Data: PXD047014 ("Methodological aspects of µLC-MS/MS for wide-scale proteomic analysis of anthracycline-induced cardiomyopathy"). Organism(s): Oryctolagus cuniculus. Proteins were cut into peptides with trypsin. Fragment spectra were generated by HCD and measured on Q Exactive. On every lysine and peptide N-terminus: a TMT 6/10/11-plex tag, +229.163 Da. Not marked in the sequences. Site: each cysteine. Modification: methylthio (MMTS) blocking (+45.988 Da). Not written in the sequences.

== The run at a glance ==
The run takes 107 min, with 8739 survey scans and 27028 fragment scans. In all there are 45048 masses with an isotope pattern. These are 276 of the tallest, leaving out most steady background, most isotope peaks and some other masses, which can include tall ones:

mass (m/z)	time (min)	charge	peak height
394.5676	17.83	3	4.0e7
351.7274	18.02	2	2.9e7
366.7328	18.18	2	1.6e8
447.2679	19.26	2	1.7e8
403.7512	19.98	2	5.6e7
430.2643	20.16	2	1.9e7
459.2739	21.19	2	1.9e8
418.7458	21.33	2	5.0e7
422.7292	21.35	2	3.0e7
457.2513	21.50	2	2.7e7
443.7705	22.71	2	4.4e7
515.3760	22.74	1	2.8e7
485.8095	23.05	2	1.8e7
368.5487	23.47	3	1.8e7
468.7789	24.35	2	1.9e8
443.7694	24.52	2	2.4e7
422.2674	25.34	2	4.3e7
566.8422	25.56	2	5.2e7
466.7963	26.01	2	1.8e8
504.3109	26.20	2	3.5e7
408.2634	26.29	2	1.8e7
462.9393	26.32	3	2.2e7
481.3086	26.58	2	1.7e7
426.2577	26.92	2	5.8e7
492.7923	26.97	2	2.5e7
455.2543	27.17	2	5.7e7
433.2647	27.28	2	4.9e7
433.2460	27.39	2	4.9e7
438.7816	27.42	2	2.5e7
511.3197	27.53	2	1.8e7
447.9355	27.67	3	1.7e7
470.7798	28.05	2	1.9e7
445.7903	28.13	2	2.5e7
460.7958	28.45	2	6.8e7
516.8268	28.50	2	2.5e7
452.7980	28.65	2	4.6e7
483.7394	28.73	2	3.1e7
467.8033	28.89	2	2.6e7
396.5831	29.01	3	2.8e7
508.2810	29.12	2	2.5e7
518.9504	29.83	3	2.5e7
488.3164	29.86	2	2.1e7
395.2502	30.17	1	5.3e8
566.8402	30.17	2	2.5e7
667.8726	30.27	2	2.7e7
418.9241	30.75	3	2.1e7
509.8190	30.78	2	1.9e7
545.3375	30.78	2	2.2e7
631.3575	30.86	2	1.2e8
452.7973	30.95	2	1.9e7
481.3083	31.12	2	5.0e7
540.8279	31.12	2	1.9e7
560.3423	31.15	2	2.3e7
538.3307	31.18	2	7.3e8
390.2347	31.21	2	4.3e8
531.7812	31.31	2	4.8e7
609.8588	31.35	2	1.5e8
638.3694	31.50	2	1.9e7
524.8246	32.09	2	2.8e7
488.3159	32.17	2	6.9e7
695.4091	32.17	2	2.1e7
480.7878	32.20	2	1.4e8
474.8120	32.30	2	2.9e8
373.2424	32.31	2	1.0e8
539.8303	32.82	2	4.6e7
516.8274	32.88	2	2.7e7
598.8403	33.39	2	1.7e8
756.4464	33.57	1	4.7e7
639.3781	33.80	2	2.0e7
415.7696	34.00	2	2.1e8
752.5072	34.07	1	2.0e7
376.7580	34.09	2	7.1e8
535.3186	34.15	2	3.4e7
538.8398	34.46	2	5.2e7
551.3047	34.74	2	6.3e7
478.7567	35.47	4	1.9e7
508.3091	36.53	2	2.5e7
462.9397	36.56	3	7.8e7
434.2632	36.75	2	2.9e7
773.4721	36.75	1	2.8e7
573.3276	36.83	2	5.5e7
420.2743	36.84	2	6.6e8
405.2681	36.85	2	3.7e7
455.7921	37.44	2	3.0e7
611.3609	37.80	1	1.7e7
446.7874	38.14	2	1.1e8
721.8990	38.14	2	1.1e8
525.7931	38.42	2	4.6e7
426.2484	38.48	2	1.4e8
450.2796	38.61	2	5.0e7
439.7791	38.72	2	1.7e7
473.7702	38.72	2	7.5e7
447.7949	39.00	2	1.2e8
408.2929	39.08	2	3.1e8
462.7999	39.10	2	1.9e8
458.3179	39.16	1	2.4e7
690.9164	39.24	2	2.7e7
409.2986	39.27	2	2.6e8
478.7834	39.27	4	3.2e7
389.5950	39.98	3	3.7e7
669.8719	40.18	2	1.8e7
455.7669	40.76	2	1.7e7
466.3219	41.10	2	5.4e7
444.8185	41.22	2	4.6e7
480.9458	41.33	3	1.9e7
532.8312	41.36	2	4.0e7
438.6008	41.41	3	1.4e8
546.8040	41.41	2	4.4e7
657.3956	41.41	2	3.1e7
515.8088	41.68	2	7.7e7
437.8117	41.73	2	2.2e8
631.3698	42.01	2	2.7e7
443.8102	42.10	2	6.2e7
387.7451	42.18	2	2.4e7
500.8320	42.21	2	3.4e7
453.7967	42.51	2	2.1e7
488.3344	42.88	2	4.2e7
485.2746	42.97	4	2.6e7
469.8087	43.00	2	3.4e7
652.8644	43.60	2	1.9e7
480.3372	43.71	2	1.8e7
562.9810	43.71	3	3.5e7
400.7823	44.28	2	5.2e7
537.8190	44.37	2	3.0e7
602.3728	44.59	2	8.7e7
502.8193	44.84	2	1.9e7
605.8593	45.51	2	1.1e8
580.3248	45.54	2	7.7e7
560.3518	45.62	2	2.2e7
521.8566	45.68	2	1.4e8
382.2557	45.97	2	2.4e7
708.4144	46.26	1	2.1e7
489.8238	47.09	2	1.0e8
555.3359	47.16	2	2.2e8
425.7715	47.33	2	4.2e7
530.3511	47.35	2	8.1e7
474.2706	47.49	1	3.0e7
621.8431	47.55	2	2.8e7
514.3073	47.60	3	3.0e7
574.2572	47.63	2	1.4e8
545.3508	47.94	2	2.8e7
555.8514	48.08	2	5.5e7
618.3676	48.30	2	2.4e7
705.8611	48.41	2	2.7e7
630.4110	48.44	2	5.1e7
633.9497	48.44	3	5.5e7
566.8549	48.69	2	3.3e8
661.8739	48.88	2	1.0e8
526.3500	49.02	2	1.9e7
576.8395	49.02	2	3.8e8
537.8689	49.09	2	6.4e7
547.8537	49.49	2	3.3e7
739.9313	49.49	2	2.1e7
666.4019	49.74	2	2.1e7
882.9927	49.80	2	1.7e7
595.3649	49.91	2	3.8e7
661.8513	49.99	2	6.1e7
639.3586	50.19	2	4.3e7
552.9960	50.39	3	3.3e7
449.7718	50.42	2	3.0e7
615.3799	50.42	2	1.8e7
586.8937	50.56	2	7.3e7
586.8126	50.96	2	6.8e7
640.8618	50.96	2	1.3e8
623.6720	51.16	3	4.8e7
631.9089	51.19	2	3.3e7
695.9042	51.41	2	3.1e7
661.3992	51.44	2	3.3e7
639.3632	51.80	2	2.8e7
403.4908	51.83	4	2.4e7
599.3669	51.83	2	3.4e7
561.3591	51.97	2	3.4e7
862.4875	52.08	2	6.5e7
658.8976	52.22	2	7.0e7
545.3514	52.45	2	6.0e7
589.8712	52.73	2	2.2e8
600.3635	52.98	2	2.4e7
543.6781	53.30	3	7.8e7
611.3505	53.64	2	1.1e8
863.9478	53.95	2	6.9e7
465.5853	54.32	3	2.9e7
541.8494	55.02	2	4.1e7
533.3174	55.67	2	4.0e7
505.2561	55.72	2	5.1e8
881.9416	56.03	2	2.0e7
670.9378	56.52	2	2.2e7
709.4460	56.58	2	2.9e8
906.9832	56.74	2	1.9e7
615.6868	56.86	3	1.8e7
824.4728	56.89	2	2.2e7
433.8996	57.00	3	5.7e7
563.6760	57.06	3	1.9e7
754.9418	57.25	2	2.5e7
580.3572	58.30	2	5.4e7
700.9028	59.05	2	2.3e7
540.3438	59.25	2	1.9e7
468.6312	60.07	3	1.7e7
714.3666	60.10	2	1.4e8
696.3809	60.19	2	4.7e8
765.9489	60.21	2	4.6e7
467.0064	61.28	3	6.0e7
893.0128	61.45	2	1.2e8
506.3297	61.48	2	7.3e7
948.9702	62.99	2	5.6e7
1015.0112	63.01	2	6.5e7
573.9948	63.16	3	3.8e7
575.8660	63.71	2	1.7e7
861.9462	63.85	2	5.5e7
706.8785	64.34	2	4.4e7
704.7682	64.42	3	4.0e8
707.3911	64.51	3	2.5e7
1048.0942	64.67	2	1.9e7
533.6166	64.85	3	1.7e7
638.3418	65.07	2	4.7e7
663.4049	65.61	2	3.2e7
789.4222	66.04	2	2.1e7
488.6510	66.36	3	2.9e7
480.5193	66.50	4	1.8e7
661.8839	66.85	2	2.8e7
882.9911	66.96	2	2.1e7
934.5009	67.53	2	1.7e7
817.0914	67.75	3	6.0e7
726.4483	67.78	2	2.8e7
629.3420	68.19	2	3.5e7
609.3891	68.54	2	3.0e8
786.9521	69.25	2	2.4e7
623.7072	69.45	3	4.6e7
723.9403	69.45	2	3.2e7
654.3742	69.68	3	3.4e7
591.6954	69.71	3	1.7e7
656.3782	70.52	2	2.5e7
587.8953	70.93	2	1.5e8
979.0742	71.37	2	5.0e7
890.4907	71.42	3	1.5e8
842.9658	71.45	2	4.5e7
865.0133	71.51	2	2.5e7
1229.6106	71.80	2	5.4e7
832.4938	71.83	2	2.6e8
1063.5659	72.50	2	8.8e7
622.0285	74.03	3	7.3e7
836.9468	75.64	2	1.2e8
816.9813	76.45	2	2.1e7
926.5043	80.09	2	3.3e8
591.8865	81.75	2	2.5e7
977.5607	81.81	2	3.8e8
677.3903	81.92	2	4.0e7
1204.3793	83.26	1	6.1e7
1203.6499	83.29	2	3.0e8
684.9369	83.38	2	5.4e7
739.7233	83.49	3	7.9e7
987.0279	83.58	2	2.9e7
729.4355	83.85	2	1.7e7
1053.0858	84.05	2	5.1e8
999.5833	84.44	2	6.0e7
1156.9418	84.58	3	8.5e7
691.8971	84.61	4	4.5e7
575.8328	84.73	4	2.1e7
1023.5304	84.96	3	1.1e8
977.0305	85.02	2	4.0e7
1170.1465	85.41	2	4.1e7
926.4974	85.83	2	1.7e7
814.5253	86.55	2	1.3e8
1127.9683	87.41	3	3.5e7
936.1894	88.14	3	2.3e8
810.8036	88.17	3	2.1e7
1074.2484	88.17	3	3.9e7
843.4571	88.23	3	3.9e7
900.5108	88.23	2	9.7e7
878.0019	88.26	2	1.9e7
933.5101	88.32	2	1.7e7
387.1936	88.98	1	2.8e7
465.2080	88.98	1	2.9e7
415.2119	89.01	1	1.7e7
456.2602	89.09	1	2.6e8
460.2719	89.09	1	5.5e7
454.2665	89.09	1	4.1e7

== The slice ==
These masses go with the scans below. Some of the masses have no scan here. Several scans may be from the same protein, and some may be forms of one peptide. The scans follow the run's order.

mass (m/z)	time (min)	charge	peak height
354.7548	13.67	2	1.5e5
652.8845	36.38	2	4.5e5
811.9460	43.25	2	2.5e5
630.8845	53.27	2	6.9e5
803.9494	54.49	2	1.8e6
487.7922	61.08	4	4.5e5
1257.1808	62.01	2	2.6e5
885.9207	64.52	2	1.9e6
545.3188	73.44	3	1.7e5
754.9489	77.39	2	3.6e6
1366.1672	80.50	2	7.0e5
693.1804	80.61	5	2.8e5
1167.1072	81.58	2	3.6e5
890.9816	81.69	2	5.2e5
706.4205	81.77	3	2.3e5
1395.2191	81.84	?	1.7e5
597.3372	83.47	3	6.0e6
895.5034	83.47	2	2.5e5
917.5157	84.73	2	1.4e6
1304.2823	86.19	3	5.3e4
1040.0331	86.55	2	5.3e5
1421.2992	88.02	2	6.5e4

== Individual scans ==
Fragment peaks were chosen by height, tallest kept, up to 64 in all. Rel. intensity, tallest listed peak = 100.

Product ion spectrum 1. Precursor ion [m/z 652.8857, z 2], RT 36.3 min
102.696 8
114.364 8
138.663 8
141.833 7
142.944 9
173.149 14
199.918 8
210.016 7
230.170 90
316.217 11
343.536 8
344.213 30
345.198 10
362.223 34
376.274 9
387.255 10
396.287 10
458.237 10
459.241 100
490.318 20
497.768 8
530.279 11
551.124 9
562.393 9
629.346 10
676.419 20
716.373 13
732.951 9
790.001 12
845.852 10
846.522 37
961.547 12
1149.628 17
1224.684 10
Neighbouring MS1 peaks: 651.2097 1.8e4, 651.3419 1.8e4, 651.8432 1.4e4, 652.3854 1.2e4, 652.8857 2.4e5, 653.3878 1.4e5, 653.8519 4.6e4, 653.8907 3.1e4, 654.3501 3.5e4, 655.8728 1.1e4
Peak assignments:
y1	376.274
y2	490.318
y4	676.419
y6	846.522
y7	961.547
b1	344.213
b2	459.241
b3	530.279
b4	629.346
b5	716.373
a1	316.217
tag ion	230.170
Top candidate: NN(+0.98)AVSVNK - 0.99

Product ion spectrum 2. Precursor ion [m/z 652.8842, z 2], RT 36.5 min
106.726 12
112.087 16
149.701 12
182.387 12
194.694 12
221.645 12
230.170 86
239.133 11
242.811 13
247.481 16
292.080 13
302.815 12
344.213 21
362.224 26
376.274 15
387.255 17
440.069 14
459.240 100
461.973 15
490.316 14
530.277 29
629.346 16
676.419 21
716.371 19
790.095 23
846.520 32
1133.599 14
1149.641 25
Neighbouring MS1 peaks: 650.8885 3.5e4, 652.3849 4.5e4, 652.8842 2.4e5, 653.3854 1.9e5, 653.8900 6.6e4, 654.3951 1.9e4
Same precursor as scan 1 and at about the same time. Shared peaks include scan 1's b2, b3, b4, b5, y1, y2, y4 and y6.
Peak assignments:
y1	376.274
y2	490.316
y4	676.419
y6	846.520
b1	344.213
b2	459.240
b3	530.277
b4	629.346
b5	716.371
tag ion	230.170
Top candidate: NN(+0.98)AVSVNK - 0.99

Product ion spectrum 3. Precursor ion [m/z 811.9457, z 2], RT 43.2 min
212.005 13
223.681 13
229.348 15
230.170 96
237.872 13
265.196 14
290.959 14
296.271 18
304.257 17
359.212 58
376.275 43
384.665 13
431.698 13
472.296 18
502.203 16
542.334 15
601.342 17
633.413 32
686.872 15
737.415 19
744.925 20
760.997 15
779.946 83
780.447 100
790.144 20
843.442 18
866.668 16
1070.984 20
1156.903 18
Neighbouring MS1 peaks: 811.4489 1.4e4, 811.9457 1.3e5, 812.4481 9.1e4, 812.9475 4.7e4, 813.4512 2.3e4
Peak assignments:
y1	376.275
y4	633.413
y5	780.447
b1	359.212
b2	472.296
b3	601.342
b5	843.442
precursor-CH4SO^2	779.946
tag ion	230.170
Top candidate: ELENQM(+15.99)GSLK - 0.99

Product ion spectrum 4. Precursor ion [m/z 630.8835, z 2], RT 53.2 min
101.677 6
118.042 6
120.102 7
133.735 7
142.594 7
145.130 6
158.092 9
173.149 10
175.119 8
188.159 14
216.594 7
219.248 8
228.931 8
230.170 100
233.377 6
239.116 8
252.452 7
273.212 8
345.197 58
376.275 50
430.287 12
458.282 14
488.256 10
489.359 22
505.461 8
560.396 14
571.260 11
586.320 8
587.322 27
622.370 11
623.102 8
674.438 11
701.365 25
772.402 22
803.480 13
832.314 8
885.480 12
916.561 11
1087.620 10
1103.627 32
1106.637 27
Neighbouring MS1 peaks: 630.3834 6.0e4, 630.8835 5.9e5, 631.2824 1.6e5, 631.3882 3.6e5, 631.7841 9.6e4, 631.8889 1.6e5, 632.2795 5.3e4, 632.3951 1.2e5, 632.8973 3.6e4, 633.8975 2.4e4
Peak assignments:
y1	376.275
y2	489.359
y3	560.396
y4	674.438
y5	803.480
y6	916.561
b1	345.197
b2	458.282
b3	587.322
b4	701.365
b5	772.402
b6	885.480
a2	430.287
precursor-NH3^2	622.370
tag ion	230.170
Top candidate: DLENALK - 0.90

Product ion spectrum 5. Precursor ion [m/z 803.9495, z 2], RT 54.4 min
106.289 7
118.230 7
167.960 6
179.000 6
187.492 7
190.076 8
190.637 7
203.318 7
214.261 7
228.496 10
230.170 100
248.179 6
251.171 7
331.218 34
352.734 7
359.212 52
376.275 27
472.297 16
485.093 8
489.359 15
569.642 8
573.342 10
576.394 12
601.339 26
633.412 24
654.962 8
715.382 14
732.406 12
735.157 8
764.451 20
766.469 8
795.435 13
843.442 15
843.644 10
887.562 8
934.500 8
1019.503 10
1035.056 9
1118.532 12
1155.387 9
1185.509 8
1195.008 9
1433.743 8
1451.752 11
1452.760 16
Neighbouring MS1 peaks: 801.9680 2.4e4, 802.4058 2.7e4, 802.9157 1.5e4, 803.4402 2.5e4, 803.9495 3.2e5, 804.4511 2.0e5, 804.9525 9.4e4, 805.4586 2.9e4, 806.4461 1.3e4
Compared with scan 3, this peptide measures about 15.99 Da lighter. Recurring here: that scan's b1, b2, b3, b5, y1 and y4. Shifted by that mass: that scan's y5 to 764.451.
Peak assignments:
y1	376.275
y2	489.359
y3	576.394
y4	633.412
y5	764.451
b1	359.212
b2	472.297
b3	601.339
b4	715.382
b5	843.442
b8	1118.532
a1	331.218
a3	573.342
precursor-NH3^2	795.435
tag ion	230.170
Top candidate: ELENQMGSLK - 0.99

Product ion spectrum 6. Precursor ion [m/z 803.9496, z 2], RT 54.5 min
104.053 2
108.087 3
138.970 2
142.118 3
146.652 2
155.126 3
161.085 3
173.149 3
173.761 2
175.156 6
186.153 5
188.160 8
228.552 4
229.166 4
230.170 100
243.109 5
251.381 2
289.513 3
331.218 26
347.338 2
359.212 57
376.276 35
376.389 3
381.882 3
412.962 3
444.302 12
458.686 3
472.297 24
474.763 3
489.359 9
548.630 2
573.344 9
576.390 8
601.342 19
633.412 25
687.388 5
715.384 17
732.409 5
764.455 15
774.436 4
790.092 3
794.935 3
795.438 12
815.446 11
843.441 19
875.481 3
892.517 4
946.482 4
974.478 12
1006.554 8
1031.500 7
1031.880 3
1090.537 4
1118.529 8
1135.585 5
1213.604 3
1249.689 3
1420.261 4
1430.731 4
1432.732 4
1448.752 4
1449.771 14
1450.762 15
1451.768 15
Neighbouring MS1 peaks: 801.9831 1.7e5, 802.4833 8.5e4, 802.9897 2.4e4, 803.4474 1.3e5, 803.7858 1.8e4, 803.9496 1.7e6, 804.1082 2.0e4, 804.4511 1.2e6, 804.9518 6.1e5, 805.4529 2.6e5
Same precursor as scan 5 and at about the same time. Recurring here: scan 5's b4, b5, b8, y1, y2, y3, y4 and y5.
Peak assignments:
y1	376.276
y2	489.359
y3	576.390
y4	633.412
y5	764.455
y6	892.517
y7	1006.554
y8	1135.585
b1	359.212
b2	472.297
b3	601.342
b4	715.384
b5	843.441
b6	974.478
b7	1031.500
b8	1118.529
y6-NH3	875.481
b9-H2O	1213.604
a1	331.218
a2	444.302
a3	573.344
a4	687.388
a5	815.446
a6	946.482
a8	1090.537
precursor-H2O^2	794.935
precursor-NH3^2	795.438
internal NQ	243.109
immonium M	104.053
tag ion	230.170
Top candidate: ELENQMGSLK - 0.99

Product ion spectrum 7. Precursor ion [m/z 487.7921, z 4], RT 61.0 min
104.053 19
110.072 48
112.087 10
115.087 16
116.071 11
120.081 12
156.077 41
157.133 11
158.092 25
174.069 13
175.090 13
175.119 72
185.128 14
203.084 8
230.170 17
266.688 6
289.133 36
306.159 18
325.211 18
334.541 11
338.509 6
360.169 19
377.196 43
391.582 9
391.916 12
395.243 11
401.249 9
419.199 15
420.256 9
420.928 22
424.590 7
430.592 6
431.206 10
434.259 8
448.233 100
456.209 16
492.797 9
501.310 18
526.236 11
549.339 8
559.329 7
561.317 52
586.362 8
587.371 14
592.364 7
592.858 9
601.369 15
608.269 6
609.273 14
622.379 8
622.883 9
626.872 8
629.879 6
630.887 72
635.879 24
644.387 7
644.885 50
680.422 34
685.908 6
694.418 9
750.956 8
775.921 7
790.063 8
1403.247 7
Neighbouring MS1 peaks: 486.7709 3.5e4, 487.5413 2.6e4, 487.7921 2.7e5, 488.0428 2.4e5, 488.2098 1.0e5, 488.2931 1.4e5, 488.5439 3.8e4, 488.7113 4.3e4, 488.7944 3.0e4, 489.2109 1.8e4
Peak assignments:
y1	175.119
y2	306.159
y3	377.196
y4	448.233
y5	561.317
b4^2	501.310
b4^3	334.541
b6^2	601.369
b6^3	401.249
b7^2	644.885
b8^2	694.418
b9^2	750.956
y1-NH3	158.092
y2-NH3	289.133
y3-NH3	360.169
y4-NH3	431.206
b4-NH3^2	492.797
b5-NH3^2	549.339
b6-H2O^2	592.364
b6-NH3^2	592.858
b7-H2O^2	635.879
b8-NH3^2	685.908
internal LA-CO	157.133
internal AM-CO	175.090
internal LA	185.128
internal AM	203.084
immonium M	104.053
immonium R-NH3	112.087
tag ion	230.170
Top candidate: KREELSSVLAAMR - 0.99

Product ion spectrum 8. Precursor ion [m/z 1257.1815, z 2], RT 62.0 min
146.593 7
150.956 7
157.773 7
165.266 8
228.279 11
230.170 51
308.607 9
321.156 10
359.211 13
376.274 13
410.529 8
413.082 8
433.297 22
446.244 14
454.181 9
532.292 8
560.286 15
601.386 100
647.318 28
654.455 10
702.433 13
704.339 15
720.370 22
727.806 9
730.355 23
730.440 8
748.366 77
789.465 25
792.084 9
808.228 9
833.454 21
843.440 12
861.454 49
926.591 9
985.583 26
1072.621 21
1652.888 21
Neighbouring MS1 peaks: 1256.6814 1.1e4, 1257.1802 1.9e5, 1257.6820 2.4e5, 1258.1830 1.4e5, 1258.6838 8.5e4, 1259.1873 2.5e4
Peak assignments:
y1	376.274
y2	433.297
y4	601.386
y5	702.433
y6	789.465
y8	985.583
y9	1072.621
y15	1652.888
b1	359.211
b2	446.244
b3	560.286
b4	647.318
b5	748.366
b6	861.454
b5-H2O	730.355
b6-H2O	843.440
a3	532.292
a5	720.370
a6	833.454
tag ion	230.170
Top candidate: ESNSTLPGPSLESPVSTPAGK - 0.99

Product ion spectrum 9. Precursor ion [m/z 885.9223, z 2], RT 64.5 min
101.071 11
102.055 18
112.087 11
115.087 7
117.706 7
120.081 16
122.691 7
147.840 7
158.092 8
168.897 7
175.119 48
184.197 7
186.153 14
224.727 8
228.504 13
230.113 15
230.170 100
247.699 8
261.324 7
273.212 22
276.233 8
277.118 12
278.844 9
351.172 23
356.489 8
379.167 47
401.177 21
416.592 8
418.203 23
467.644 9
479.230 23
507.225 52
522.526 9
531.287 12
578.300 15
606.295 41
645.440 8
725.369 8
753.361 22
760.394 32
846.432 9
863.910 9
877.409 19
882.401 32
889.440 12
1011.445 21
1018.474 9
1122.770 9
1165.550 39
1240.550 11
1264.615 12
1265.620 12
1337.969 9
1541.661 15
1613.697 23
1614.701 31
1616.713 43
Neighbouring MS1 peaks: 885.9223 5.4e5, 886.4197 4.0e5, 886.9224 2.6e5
Peak assignments:
y1	175.119
y4	418.203
y5	531.287
y7	760.394
y8	889.440
y9	1018.474
y10	1165.550
y11	1264.615
b1	379.167
b2	507.225
b3	606.295
b4	753.361
b5	882.401
b6	1011.445
b8	1240.550
y1-NH3	158.092
y4-NH3	401.177
a1	351.172
a2	479.230
a3	578.300
a4	725.369
precursor-NH3^2	877.409
internal TQ	230.113
internal FE	277.118
immonium Q	101.071
immonium E	102.055
immonium R-NH3	112.087
immonium F	120.081
tag ion	230.170
y11 isotope	1265.620
Top candidate: CQVFEETQIGGER - 0.99

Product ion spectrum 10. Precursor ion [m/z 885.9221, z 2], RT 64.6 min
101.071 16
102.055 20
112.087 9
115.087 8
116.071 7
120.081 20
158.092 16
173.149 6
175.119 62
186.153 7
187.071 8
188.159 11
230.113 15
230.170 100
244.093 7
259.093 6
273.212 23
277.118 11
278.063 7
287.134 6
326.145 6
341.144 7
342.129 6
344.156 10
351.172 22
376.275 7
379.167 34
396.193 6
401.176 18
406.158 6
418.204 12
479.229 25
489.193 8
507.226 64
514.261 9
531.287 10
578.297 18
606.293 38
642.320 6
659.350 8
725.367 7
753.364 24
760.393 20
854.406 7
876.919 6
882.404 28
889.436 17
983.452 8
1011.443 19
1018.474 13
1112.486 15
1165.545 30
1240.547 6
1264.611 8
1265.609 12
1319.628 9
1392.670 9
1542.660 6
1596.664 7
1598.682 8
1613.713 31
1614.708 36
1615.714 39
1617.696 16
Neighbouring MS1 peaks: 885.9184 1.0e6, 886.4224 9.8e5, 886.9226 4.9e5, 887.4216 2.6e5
Same precursor as scan 9 and at about the same time. Recurring here: that scan's y1, y4, y5, y7, y8, y9, y10 and y11.
Peak assignments:
y1	175.119
y4	418.204
y5	531.287
y6	659.350
y7	760.393
y8	889.436
y9	1018.474
y10	1165.545
y11	1264.611
y12	1392.670
b1	379.167
b2	507.226
b3	606.293
b4	753.364
b5	882.404
b6	1011.443
b7	1112.486
b8	1240.547
y1-NH3	158.092
y2-NH3	287.134
y3-NH3	344.156
y4-NH3	401.176
y5-NH3	514.261
y6-NH3	642.320
a1	351.172
a2	479.229
a3	578.297
a4	725.367
a5	854.406
a6	983.452
precursor-H2O^2	876.919
internal GE	187.071
internal TQ	230.113
internal GGE	244.093
internal EE	259.093
internal FE	277.118
internal FEE	406.158
immonium Q	101.071
immonium E	102.055
immonium R-NH3	112.087
immonium F	120.081
tag ion	230.170
Top candidate: CQVFEETQIGGER - 0.99

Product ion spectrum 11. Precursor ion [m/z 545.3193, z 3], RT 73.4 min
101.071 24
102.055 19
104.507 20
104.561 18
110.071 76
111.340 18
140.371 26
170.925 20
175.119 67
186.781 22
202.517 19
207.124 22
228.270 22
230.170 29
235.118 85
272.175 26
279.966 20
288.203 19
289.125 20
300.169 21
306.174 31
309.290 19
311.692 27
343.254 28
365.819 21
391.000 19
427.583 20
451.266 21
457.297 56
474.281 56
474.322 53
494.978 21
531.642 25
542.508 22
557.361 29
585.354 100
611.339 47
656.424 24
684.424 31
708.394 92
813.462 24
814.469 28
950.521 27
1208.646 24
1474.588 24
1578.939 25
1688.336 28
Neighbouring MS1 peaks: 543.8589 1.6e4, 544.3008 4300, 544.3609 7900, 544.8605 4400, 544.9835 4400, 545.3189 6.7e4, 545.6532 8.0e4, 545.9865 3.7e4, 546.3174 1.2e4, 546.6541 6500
Peak assignments:
y1	175.119
y2	288.203
y3	474.281
y4	611.339
y4^2	306.174
y5	708.394
y7	950.521
b1	343.254
b2	457.297
b3	585.354
b4	684.424
b5	813.462
a3	557.361
a4	656.424
internal PH-CO	207.124
internal PH	235.118
internal WL-CO	272.175
internal WL	300.169
immonium Q	101.071
immonium E	102.055
immonium H	110.071
tag ion	230.170
Top candidate: LNQVELPHWLR - 0.99

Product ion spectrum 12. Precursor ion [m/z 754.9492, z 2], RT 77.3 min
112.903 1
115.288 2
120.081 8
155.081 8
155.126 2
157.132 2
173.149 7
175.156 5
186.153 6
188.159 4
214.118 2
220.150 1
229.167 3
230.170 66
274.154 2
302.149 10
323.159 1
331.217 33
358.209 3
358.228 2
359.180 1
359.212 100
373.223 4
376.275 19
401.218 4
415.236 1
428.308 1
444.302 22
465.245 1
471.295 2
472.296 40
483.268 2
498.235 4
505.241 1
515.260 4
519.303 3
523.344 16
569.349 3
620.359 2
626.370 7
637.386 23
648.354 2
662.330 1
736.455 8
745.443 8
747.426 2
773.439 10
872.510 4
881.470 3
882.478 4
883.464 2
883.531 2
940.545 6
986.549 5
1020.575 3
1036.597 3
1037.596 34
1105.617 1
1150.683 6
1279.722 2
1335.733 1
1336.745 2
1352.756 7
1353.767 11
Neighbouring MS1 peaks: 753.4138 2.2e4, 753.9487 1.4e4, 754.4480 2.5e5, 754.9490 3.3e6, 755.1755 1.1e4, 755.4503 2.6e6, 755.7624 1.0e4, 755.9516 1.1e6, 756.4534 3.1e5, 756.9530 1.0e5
Peak assignments:
y1	376.275
y2	523.344
y3	637.386
y4	736.455
y5	883.531
y6	940.545
y7	1037.596
y7^2	519.303
y8	1150.683
b1	359.212
b2	472.296
b3	569.349
b4	626.370
b5	773.439
b6	872.510
b7	986.549
y3-NH3	620.359
y7-NH3	1020.575
a1	331.217
a2	444.302
a5	745.443
internal PG	155.081
internal VN	214.118
internal PGF	302.149
internal PGFV	401.218
internal LPGF	415.236
internal PGFVN	515.260
internal PGFVNF	662.330
immonium F	120.081
tag ion	230.170
Top candidate: ELPGFVNFK - 0.99

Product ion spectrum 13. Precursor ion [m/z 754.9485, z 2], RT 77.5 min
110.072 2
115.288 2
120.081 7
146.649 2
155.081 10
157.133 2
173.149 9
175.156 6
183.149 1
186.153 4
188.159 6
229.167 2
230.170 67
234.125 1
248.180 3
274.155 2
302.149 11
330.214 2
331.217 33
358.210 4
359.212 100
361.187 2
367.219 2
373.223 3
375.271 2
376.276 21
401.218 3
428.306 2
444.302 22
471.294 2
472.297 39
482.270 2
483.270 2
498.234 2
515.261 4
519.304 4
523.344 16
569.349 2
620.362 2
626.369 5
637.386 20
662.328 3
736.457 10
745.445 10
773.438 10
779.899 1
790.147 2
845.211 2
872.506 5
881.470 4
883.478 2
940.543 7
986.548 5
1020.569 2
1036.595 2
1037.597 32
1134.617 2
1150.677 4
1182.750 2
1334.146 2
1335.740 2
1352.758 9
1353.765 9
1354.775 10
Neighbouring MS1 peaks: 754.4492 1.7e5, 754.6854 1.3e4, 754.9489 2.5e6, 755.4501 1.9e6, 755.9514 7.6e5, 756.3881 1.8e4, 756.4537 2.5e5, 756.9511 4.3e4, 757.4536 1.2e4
Same precursor as scan 12 and at about the same time. Recurring here: that scan's y1, y2, y3, y4, y6, y7, y7^2 and y8.
Peak assignments:
y1	376.276
y2	523.344
y3	637.386
y4	736.457
y6	940.543
y7	1037.597
y7^2	519.304
y8	1150.677
b1	359.212
b2	472.297
b3	569.349
b4	626.369
b5	773.438
b6	872.506
b7	986.548
y3-NH3	620.362
y7-NH3	1020.569
a1	331.217
a2	444.302
a5	745.445
internal PG	155.081
internal PGF	302.149
internal FVN	361.187
internal PGFV	401.218
internal PGFVN	515.261
internal PGFVNF	662.328
immonium F	120.081
tag ion	230.170
Top candidate: ELPGFVNFK - 0.99

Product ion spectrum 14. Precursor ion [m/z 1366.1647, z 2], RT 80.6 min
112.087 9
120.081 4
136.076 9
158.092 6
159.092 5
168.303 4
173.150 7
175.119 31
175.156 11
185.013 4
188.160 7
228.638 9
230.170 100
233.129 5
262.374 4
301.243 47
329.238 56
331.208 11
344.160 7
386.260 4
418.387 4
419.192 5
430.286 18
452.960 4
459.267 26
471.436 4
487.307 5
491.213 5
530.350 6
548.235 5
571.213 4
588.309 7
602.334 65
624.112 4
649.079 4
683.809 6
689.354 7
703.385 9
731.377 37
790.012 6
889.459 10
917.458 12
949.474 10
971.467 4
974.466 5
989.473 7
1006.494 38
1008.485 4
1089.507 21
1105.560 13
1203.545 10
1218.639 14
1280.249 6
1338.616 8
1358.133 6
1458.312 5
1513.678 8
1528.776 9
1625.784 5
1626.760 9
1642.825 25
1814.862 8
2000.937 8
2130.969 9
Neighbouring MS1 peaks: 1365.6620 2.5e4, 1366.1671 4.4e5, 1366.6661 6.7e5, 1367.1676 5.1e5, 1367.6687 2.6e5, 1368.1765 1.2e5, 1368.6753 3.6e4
Peak assignments:
y1	175.119
y3	331.208
y4	459.267
y5	588.309
y6	689.354
y8	949.474
y9	1006.494
y10	1105.560
y11	1218.639
y13	1528.776
y14	1642.825
y16	1814.862
y17	2000.937
b1	329.238
b2	430.286
b3	487.307
b4	602.334
b5	731.377
b6	917.458
b8	1089.507
b9	1203.545
b11	1513.678
b12	1626.760
y1-NH3	158.092
y9-NH3	989.473
y14-NH3	1625.784
a1	301.243
a5	703.385
a6	889.459
internal GPYT	419.192
internal PYTE	491.213
immonium R-NH3	112.087
immonium F	120.081
immonium Y	136.076
immonium W	159.092
tag ion	230.170
Top candidate: VTGDEWGDNYFLVGPYTEQGVR - 0.99

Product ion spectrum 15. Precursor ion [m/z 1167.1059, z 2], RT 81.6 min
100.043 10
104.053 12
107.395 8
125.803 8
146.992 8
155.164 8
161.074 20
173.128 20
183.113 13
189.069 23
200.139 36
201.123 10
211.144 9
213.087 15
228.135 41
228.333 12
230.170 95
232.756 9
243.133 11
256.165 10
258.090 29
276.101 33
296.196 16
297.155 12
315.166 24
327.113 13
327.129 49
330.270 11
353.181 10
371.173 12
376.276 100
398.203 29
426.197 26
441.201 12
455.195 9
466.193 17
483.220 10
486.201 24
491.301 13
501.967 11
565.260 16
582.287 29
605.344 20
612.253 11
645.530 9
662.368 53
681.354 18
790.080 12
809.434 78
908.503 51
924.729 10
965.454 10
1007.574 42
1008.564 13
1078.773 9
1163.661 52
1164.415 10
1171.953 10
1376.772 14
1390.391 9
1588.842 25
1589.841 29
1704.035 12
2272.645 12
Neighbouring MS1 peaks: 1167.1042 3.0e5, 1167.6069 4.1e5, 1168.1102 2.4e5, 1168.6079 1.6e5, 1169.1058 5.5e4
Peak assignments: no assignments
Top candidate: not identified

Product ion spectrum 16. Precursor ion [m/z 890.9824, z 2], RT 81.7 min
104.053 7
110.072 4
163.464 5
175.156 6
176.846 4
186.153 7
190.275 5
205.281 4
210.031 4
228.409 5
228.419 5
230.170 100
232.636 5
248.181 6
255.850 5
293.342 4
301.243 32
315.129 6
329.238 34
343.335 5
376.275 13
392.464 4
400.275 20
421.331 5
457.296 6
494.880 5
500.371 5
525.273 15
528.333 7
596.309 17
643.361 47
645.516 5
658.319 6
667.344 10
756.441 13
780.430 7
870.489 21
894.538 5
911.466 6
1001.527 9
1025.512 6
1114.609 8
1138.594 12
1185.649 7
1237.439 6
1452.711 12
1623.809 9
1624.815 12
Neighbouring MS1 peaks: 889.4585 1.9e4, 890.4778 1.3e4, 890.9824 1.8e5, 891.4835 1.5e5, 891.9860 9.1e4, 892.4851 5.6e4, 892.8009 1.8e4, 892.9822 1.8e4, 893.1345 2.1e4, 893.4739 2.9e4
Peak assignments:
y1	376.275
y2	525.273
y3	596.309
y4	667.344
y5	780.430
y6	911.466
y7	1025.512
y8	1138.594
y12	1452.711
b1	329.238
b2	400.275
b3	457.296
b4	528.333
b5	643.361
b6	756.441
b7	870.489
b8	1001.527
b9	1114.609
b10	1185.649
a1	301.243
internal AGAD	315.129
immonium M	104.053
tag ion	230.170
Top candidate: VAGADINMLAACK - 0.99

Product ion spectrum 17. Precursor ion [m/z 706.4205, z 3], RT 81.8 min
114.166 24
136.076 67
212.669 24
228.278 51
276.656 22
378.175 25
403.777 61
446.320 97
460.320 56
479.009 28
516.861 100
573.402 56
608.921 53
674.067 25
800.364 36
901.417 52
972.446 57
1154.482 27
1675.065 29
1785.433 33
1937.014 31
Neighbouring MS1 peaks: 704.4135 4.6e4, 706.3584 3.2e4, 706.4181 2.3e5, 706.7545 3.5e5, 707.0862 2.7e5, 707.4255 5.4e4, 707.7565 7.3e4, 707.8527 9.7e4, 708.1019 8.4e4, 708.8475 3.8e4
Peak assignments:
y8	800.364
y9	901.417
y10	972.446
b5^2	403.777
b6^2	460.320
b7^2	516.861
b8^2	573.402
b9^2	608.921
y3-NH3	378.175
immonium Y	136.076
Top candidate: LRPLPILLATGGGYAGYR - 0.90

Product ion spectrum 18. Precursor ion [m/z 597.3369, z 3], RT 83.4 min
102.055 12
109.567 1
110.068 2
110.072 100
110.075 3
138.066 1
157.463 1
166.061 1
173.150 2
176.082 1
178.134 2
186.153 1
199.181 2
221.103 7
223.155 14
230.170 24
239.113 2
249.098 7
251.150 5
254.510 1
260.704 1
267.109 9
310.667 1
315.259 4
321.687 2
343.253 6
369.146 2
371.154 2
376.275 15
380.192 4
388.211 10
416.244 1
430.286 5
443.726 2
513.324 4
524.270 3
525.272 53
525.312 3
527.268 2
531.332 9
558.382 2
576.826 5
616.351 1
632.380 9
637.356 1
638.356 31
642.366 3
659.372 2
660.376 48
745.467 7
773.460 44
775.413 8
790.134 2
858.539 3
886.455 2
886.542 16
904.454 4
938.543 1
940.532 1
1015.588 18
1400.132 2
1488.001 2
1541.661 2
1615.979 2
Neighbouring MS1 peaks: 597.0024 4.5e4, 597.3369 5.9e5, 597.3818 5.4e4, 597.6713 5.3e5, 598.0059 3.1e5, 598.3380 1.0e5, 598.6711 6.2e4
Peak assignments:
y1	376.275
y2	525.272
y3	638.356
y4	775.413
y4^2	388.211
y5	904.454
b1	343.253
b2	430.286
b3	531.332
b4	660.376
b5	773.460
b6	886.542
b7	1015.588
b8^2	576.826
y5-H2O^2	443.726
b3-H2O	513.324
b4-H2O	642.366
a1	315.259
a4	632.380
a5	745.467
internal HI-CO	223.155
internal EH-CO	239.113
internal EH-H2O	249.098
internal HI	251.150
internal EH	267.109
internal IEH	380.192
immonium E	102.055
immonium H	110.072
tag ion	230.170
Top candidate: LSTELIEHICK - 0.99

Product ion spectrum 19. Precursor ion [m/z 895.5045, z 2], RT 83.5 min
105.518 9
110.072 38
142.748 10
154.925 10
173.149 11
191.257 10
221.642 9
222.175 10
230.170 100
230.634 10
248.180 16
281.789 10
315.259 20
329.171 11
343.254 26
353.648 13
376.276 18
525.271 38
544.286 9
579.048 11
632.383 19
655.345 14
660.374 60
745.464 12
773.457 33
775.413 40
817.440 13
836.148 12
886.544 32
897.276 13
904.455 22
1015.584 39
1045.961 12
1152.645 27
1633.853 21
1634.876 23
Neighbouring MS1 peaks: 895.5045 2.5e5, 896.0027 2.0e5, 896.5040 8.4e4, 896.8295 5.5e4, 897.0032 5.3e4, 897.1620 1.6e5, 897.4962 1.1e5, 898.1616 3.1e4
The same neutral mass as scan 18, in a different charge state and at about the same time. Shared peaks include scan 18's b4, b5, b6, b7, y1, y2, y4 and y5.
Peak assignments:
y1	376.276
y2	525.271
y4	775.413
y5	904.455
b1	343.254
b4	660.374
b5	773.457
b6	886.544
b7	1015.584
b8	1152.645
a1	315.259
a4	632.383
a5	745.464
immonium H	110.072
tag ion	230.170
Top candidate: LSTELIEHICK - 0.99

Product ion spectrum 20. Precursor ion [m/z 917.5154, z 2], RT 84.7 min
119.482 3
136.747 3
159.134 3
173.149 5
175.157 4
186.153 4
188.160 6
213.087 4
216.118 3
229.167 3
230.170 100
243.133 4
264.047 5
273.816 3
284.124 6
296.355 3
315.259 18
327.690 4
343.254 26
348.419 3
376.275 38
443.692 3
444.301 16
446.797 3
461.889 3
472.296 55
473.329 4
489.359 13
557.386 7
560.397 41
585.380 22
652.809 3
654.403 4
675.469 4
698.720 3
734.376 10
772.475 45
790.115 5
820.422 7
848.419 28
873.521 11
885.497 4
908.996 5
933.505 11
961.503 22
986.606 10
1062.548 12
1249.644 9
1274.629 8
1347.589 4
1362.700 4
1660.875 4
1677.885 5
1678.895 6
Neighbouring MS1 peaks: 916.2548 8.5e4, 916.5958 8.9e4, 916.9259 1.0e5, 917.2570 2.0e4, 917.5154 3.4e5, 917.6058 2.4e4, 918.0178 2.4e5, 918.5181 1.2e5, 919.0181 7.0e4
Peak assignments:
y1	376.275
y2	489.359
y3	560.397
y5	772.475
y6	873.521
y7	986.606
y9	1249.644
b1	343.254
b2	472.296
b3	585.380
b4	734.376
b5	848.419
b6	961.503
b7	1062.548
b9	1274.629
a1	315.259
a2	444.301
a3	557.386
a5	820.422
a6	933.505
precursor-NH3^2	908.996
internal PD	213.087
internal EI	243.133
internal CN	264.047
internal PDA	284.124
tag ion	230.170
Top candidate: LEICNLTPDALK - 0.99

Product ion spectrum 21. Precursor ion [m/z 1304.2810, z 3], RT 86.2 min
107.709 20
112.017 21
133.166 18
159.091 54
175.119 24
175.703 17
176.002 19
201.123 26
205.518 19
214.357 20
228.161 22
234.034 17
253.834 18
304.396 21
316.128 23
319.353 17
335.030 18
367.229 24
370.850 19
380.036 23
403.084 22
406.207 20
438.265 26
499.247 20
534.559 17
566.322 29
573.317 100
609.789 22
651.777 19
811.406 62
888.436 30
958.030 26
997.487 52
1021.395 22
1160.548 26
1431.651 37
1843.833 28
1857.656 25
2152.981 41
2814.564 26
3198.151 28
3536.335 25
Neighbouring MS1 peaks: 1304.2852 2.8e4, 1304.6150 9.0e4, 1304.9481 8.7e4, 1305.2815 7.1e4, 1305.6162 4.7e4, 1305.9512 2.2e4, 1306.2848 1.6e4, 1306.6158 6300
Peak assignments:
y1	175.119
y5	573.317
y7	888.436
b1	367.229
b2	438.265
b3	566.322
b6	811.406
b6^2	406.207
b7	997.487
b7^2	499.247
b8	1160.548
internal WE	316.128
immonium W	159.091
Top candidate: HAQGGMWYGVDINNEDIADNFEAFVWEPAMVR - 0.90

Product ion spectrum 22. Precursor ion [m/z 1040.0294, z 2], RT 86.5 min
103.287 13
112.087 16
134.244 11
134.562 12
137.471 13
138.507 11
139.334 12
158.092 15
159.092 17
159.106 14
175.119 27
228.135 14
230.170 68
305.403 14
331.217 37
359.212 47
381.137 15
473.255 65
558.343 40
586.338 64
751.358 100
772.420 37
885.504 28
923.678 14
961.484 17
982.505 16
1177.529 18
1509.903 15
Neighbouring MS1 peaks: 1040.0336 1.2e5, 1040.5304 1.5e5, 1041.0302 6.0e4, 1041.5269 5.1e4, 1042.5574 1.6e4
Peak assignments:
y1	175.119
y3	381.137
y7	751.358
b1	359.212
b2	473.255
b3	586.338
b4	772.420
b5	885.504
y1-NH3	158.092
y11-NH3	1177.529
a1	331.217
a3	558.343
internal NL	228.135
immonium R-NH3	112.087
immonium W	159.092
tag ion	230.170
Top candidate: ENLWLNLTDGSILCGR - 0.99

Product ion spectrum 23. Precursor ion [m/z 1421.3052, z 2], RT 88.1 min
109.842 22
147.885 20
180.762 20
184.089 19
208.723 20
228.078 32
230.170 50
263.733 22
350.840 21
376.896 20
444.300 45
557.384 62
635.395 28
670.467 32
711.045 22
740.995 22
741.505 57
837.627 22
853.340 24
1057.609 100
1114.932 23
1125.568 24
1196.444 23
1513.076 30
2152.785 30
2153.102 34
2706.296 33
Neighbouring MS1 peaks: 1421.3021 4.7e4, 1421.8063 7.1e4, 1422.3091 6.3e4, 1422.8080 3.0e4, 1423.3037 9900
Peak assignments:
y4	635.395
y8	1057.609
b2	444.300
b3	557.384
b4	670.467
b5	741.505
tag ion	230.170
Top candidate: LTLLAPLNSVFEEGAPPIDASTK - 0.90

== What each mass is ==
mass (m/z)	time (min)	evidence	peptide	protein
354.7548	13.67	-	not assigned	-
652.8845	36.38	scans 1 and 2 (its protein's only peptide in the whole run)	NN(+0.98)AVSVNK	TGFBI (rests on one peptide)
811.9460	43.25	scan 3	ELENQM(+15.99)GSLK	SLMAP
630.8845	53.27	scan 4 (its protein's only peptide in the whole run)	DLENALK	CARD6 (rests on one peptide)
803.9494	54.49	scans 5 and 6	ELENQMGSLK	SLMAP
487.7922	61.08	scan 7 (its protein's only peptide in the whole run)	KREELSSVLAAMR	RPL36 (rests on one peptide)
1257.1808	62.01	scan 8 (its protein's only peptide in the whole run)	ESNSTLPGPSLESPVSTPAGK	NIT1 (rests on one peptide)
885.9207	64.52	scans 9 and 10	CQVFEETQIGGER	CCT7
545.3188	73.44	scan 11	LNQVELPHWLR	PISD
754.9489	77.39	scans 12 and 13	ELPGFVNFK	Interferon-induced GTP-binding protein Mx1 (A0A5F9C4L7)
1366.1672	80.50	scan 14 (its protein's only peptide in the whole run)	VTGDEWGDNYFLVGPYTEQGVR	GYS1 (rests on one peptide)
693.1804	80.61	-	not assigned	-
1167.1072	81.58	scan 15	not assigned	-
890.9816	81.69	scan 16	VAGADINMLAACK	HADHA
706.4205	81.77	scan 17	LRPLPILLATGGGYAGYR	PISD
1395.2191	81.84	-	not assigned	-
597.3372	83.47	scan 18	LSTELIEHICK	Interferon-induced GTP-binding protein Mx1 (A0A5F9C4L7)
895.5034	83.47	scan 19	LSTELIEHICK	Interferon-induced GTP-binding protein Mx1 (A0A5F9C4L7)
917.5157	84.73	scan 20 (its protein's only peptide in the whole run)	LEICNLTPDALK	CAPN1 (rests on one peptide)
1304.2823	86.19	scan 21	HAQGGMWYGVDINNEDIADNFEAFVWEPAMVR	CCT7
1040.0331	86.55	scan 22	ENLWLNLTDGSILCGR	USP5
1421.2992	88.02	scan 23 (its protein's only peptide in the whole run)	LTLLAPLNSVFEEGAPPIDASTK	TGFBI (rests on one peptide)

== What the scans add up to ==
- Scans 1, 2 and 23: 2 peptides of Transforming growth factor-beta-induced protein ig-h3 (TGFBI, G1TKC9). These scans cover residues 410-432 and 603-610 of its 683 residues.
- Scans 9, 10 and 21: 2 peptides of T-complex protein 1 subunit eta (CCT7, G1U9T1). These scans cover residues 345-357 and 468-499 of its 543 residues.
- Scans 11 and 17: 2 peptides of Phosphatidylserine decarboxylase proenzyme, mitochondrial (PISD, G1TUE7). These scans cover residues 180-197 and 242-252 of its 525 residues.
- Scans 12, 13, 18 and 19: 2 peptides of Interferon-induced GTP-binding protein Mx1 (A0A5F9C4L7). These scans cover residues 327-337 and 444-452 of its 695 residues.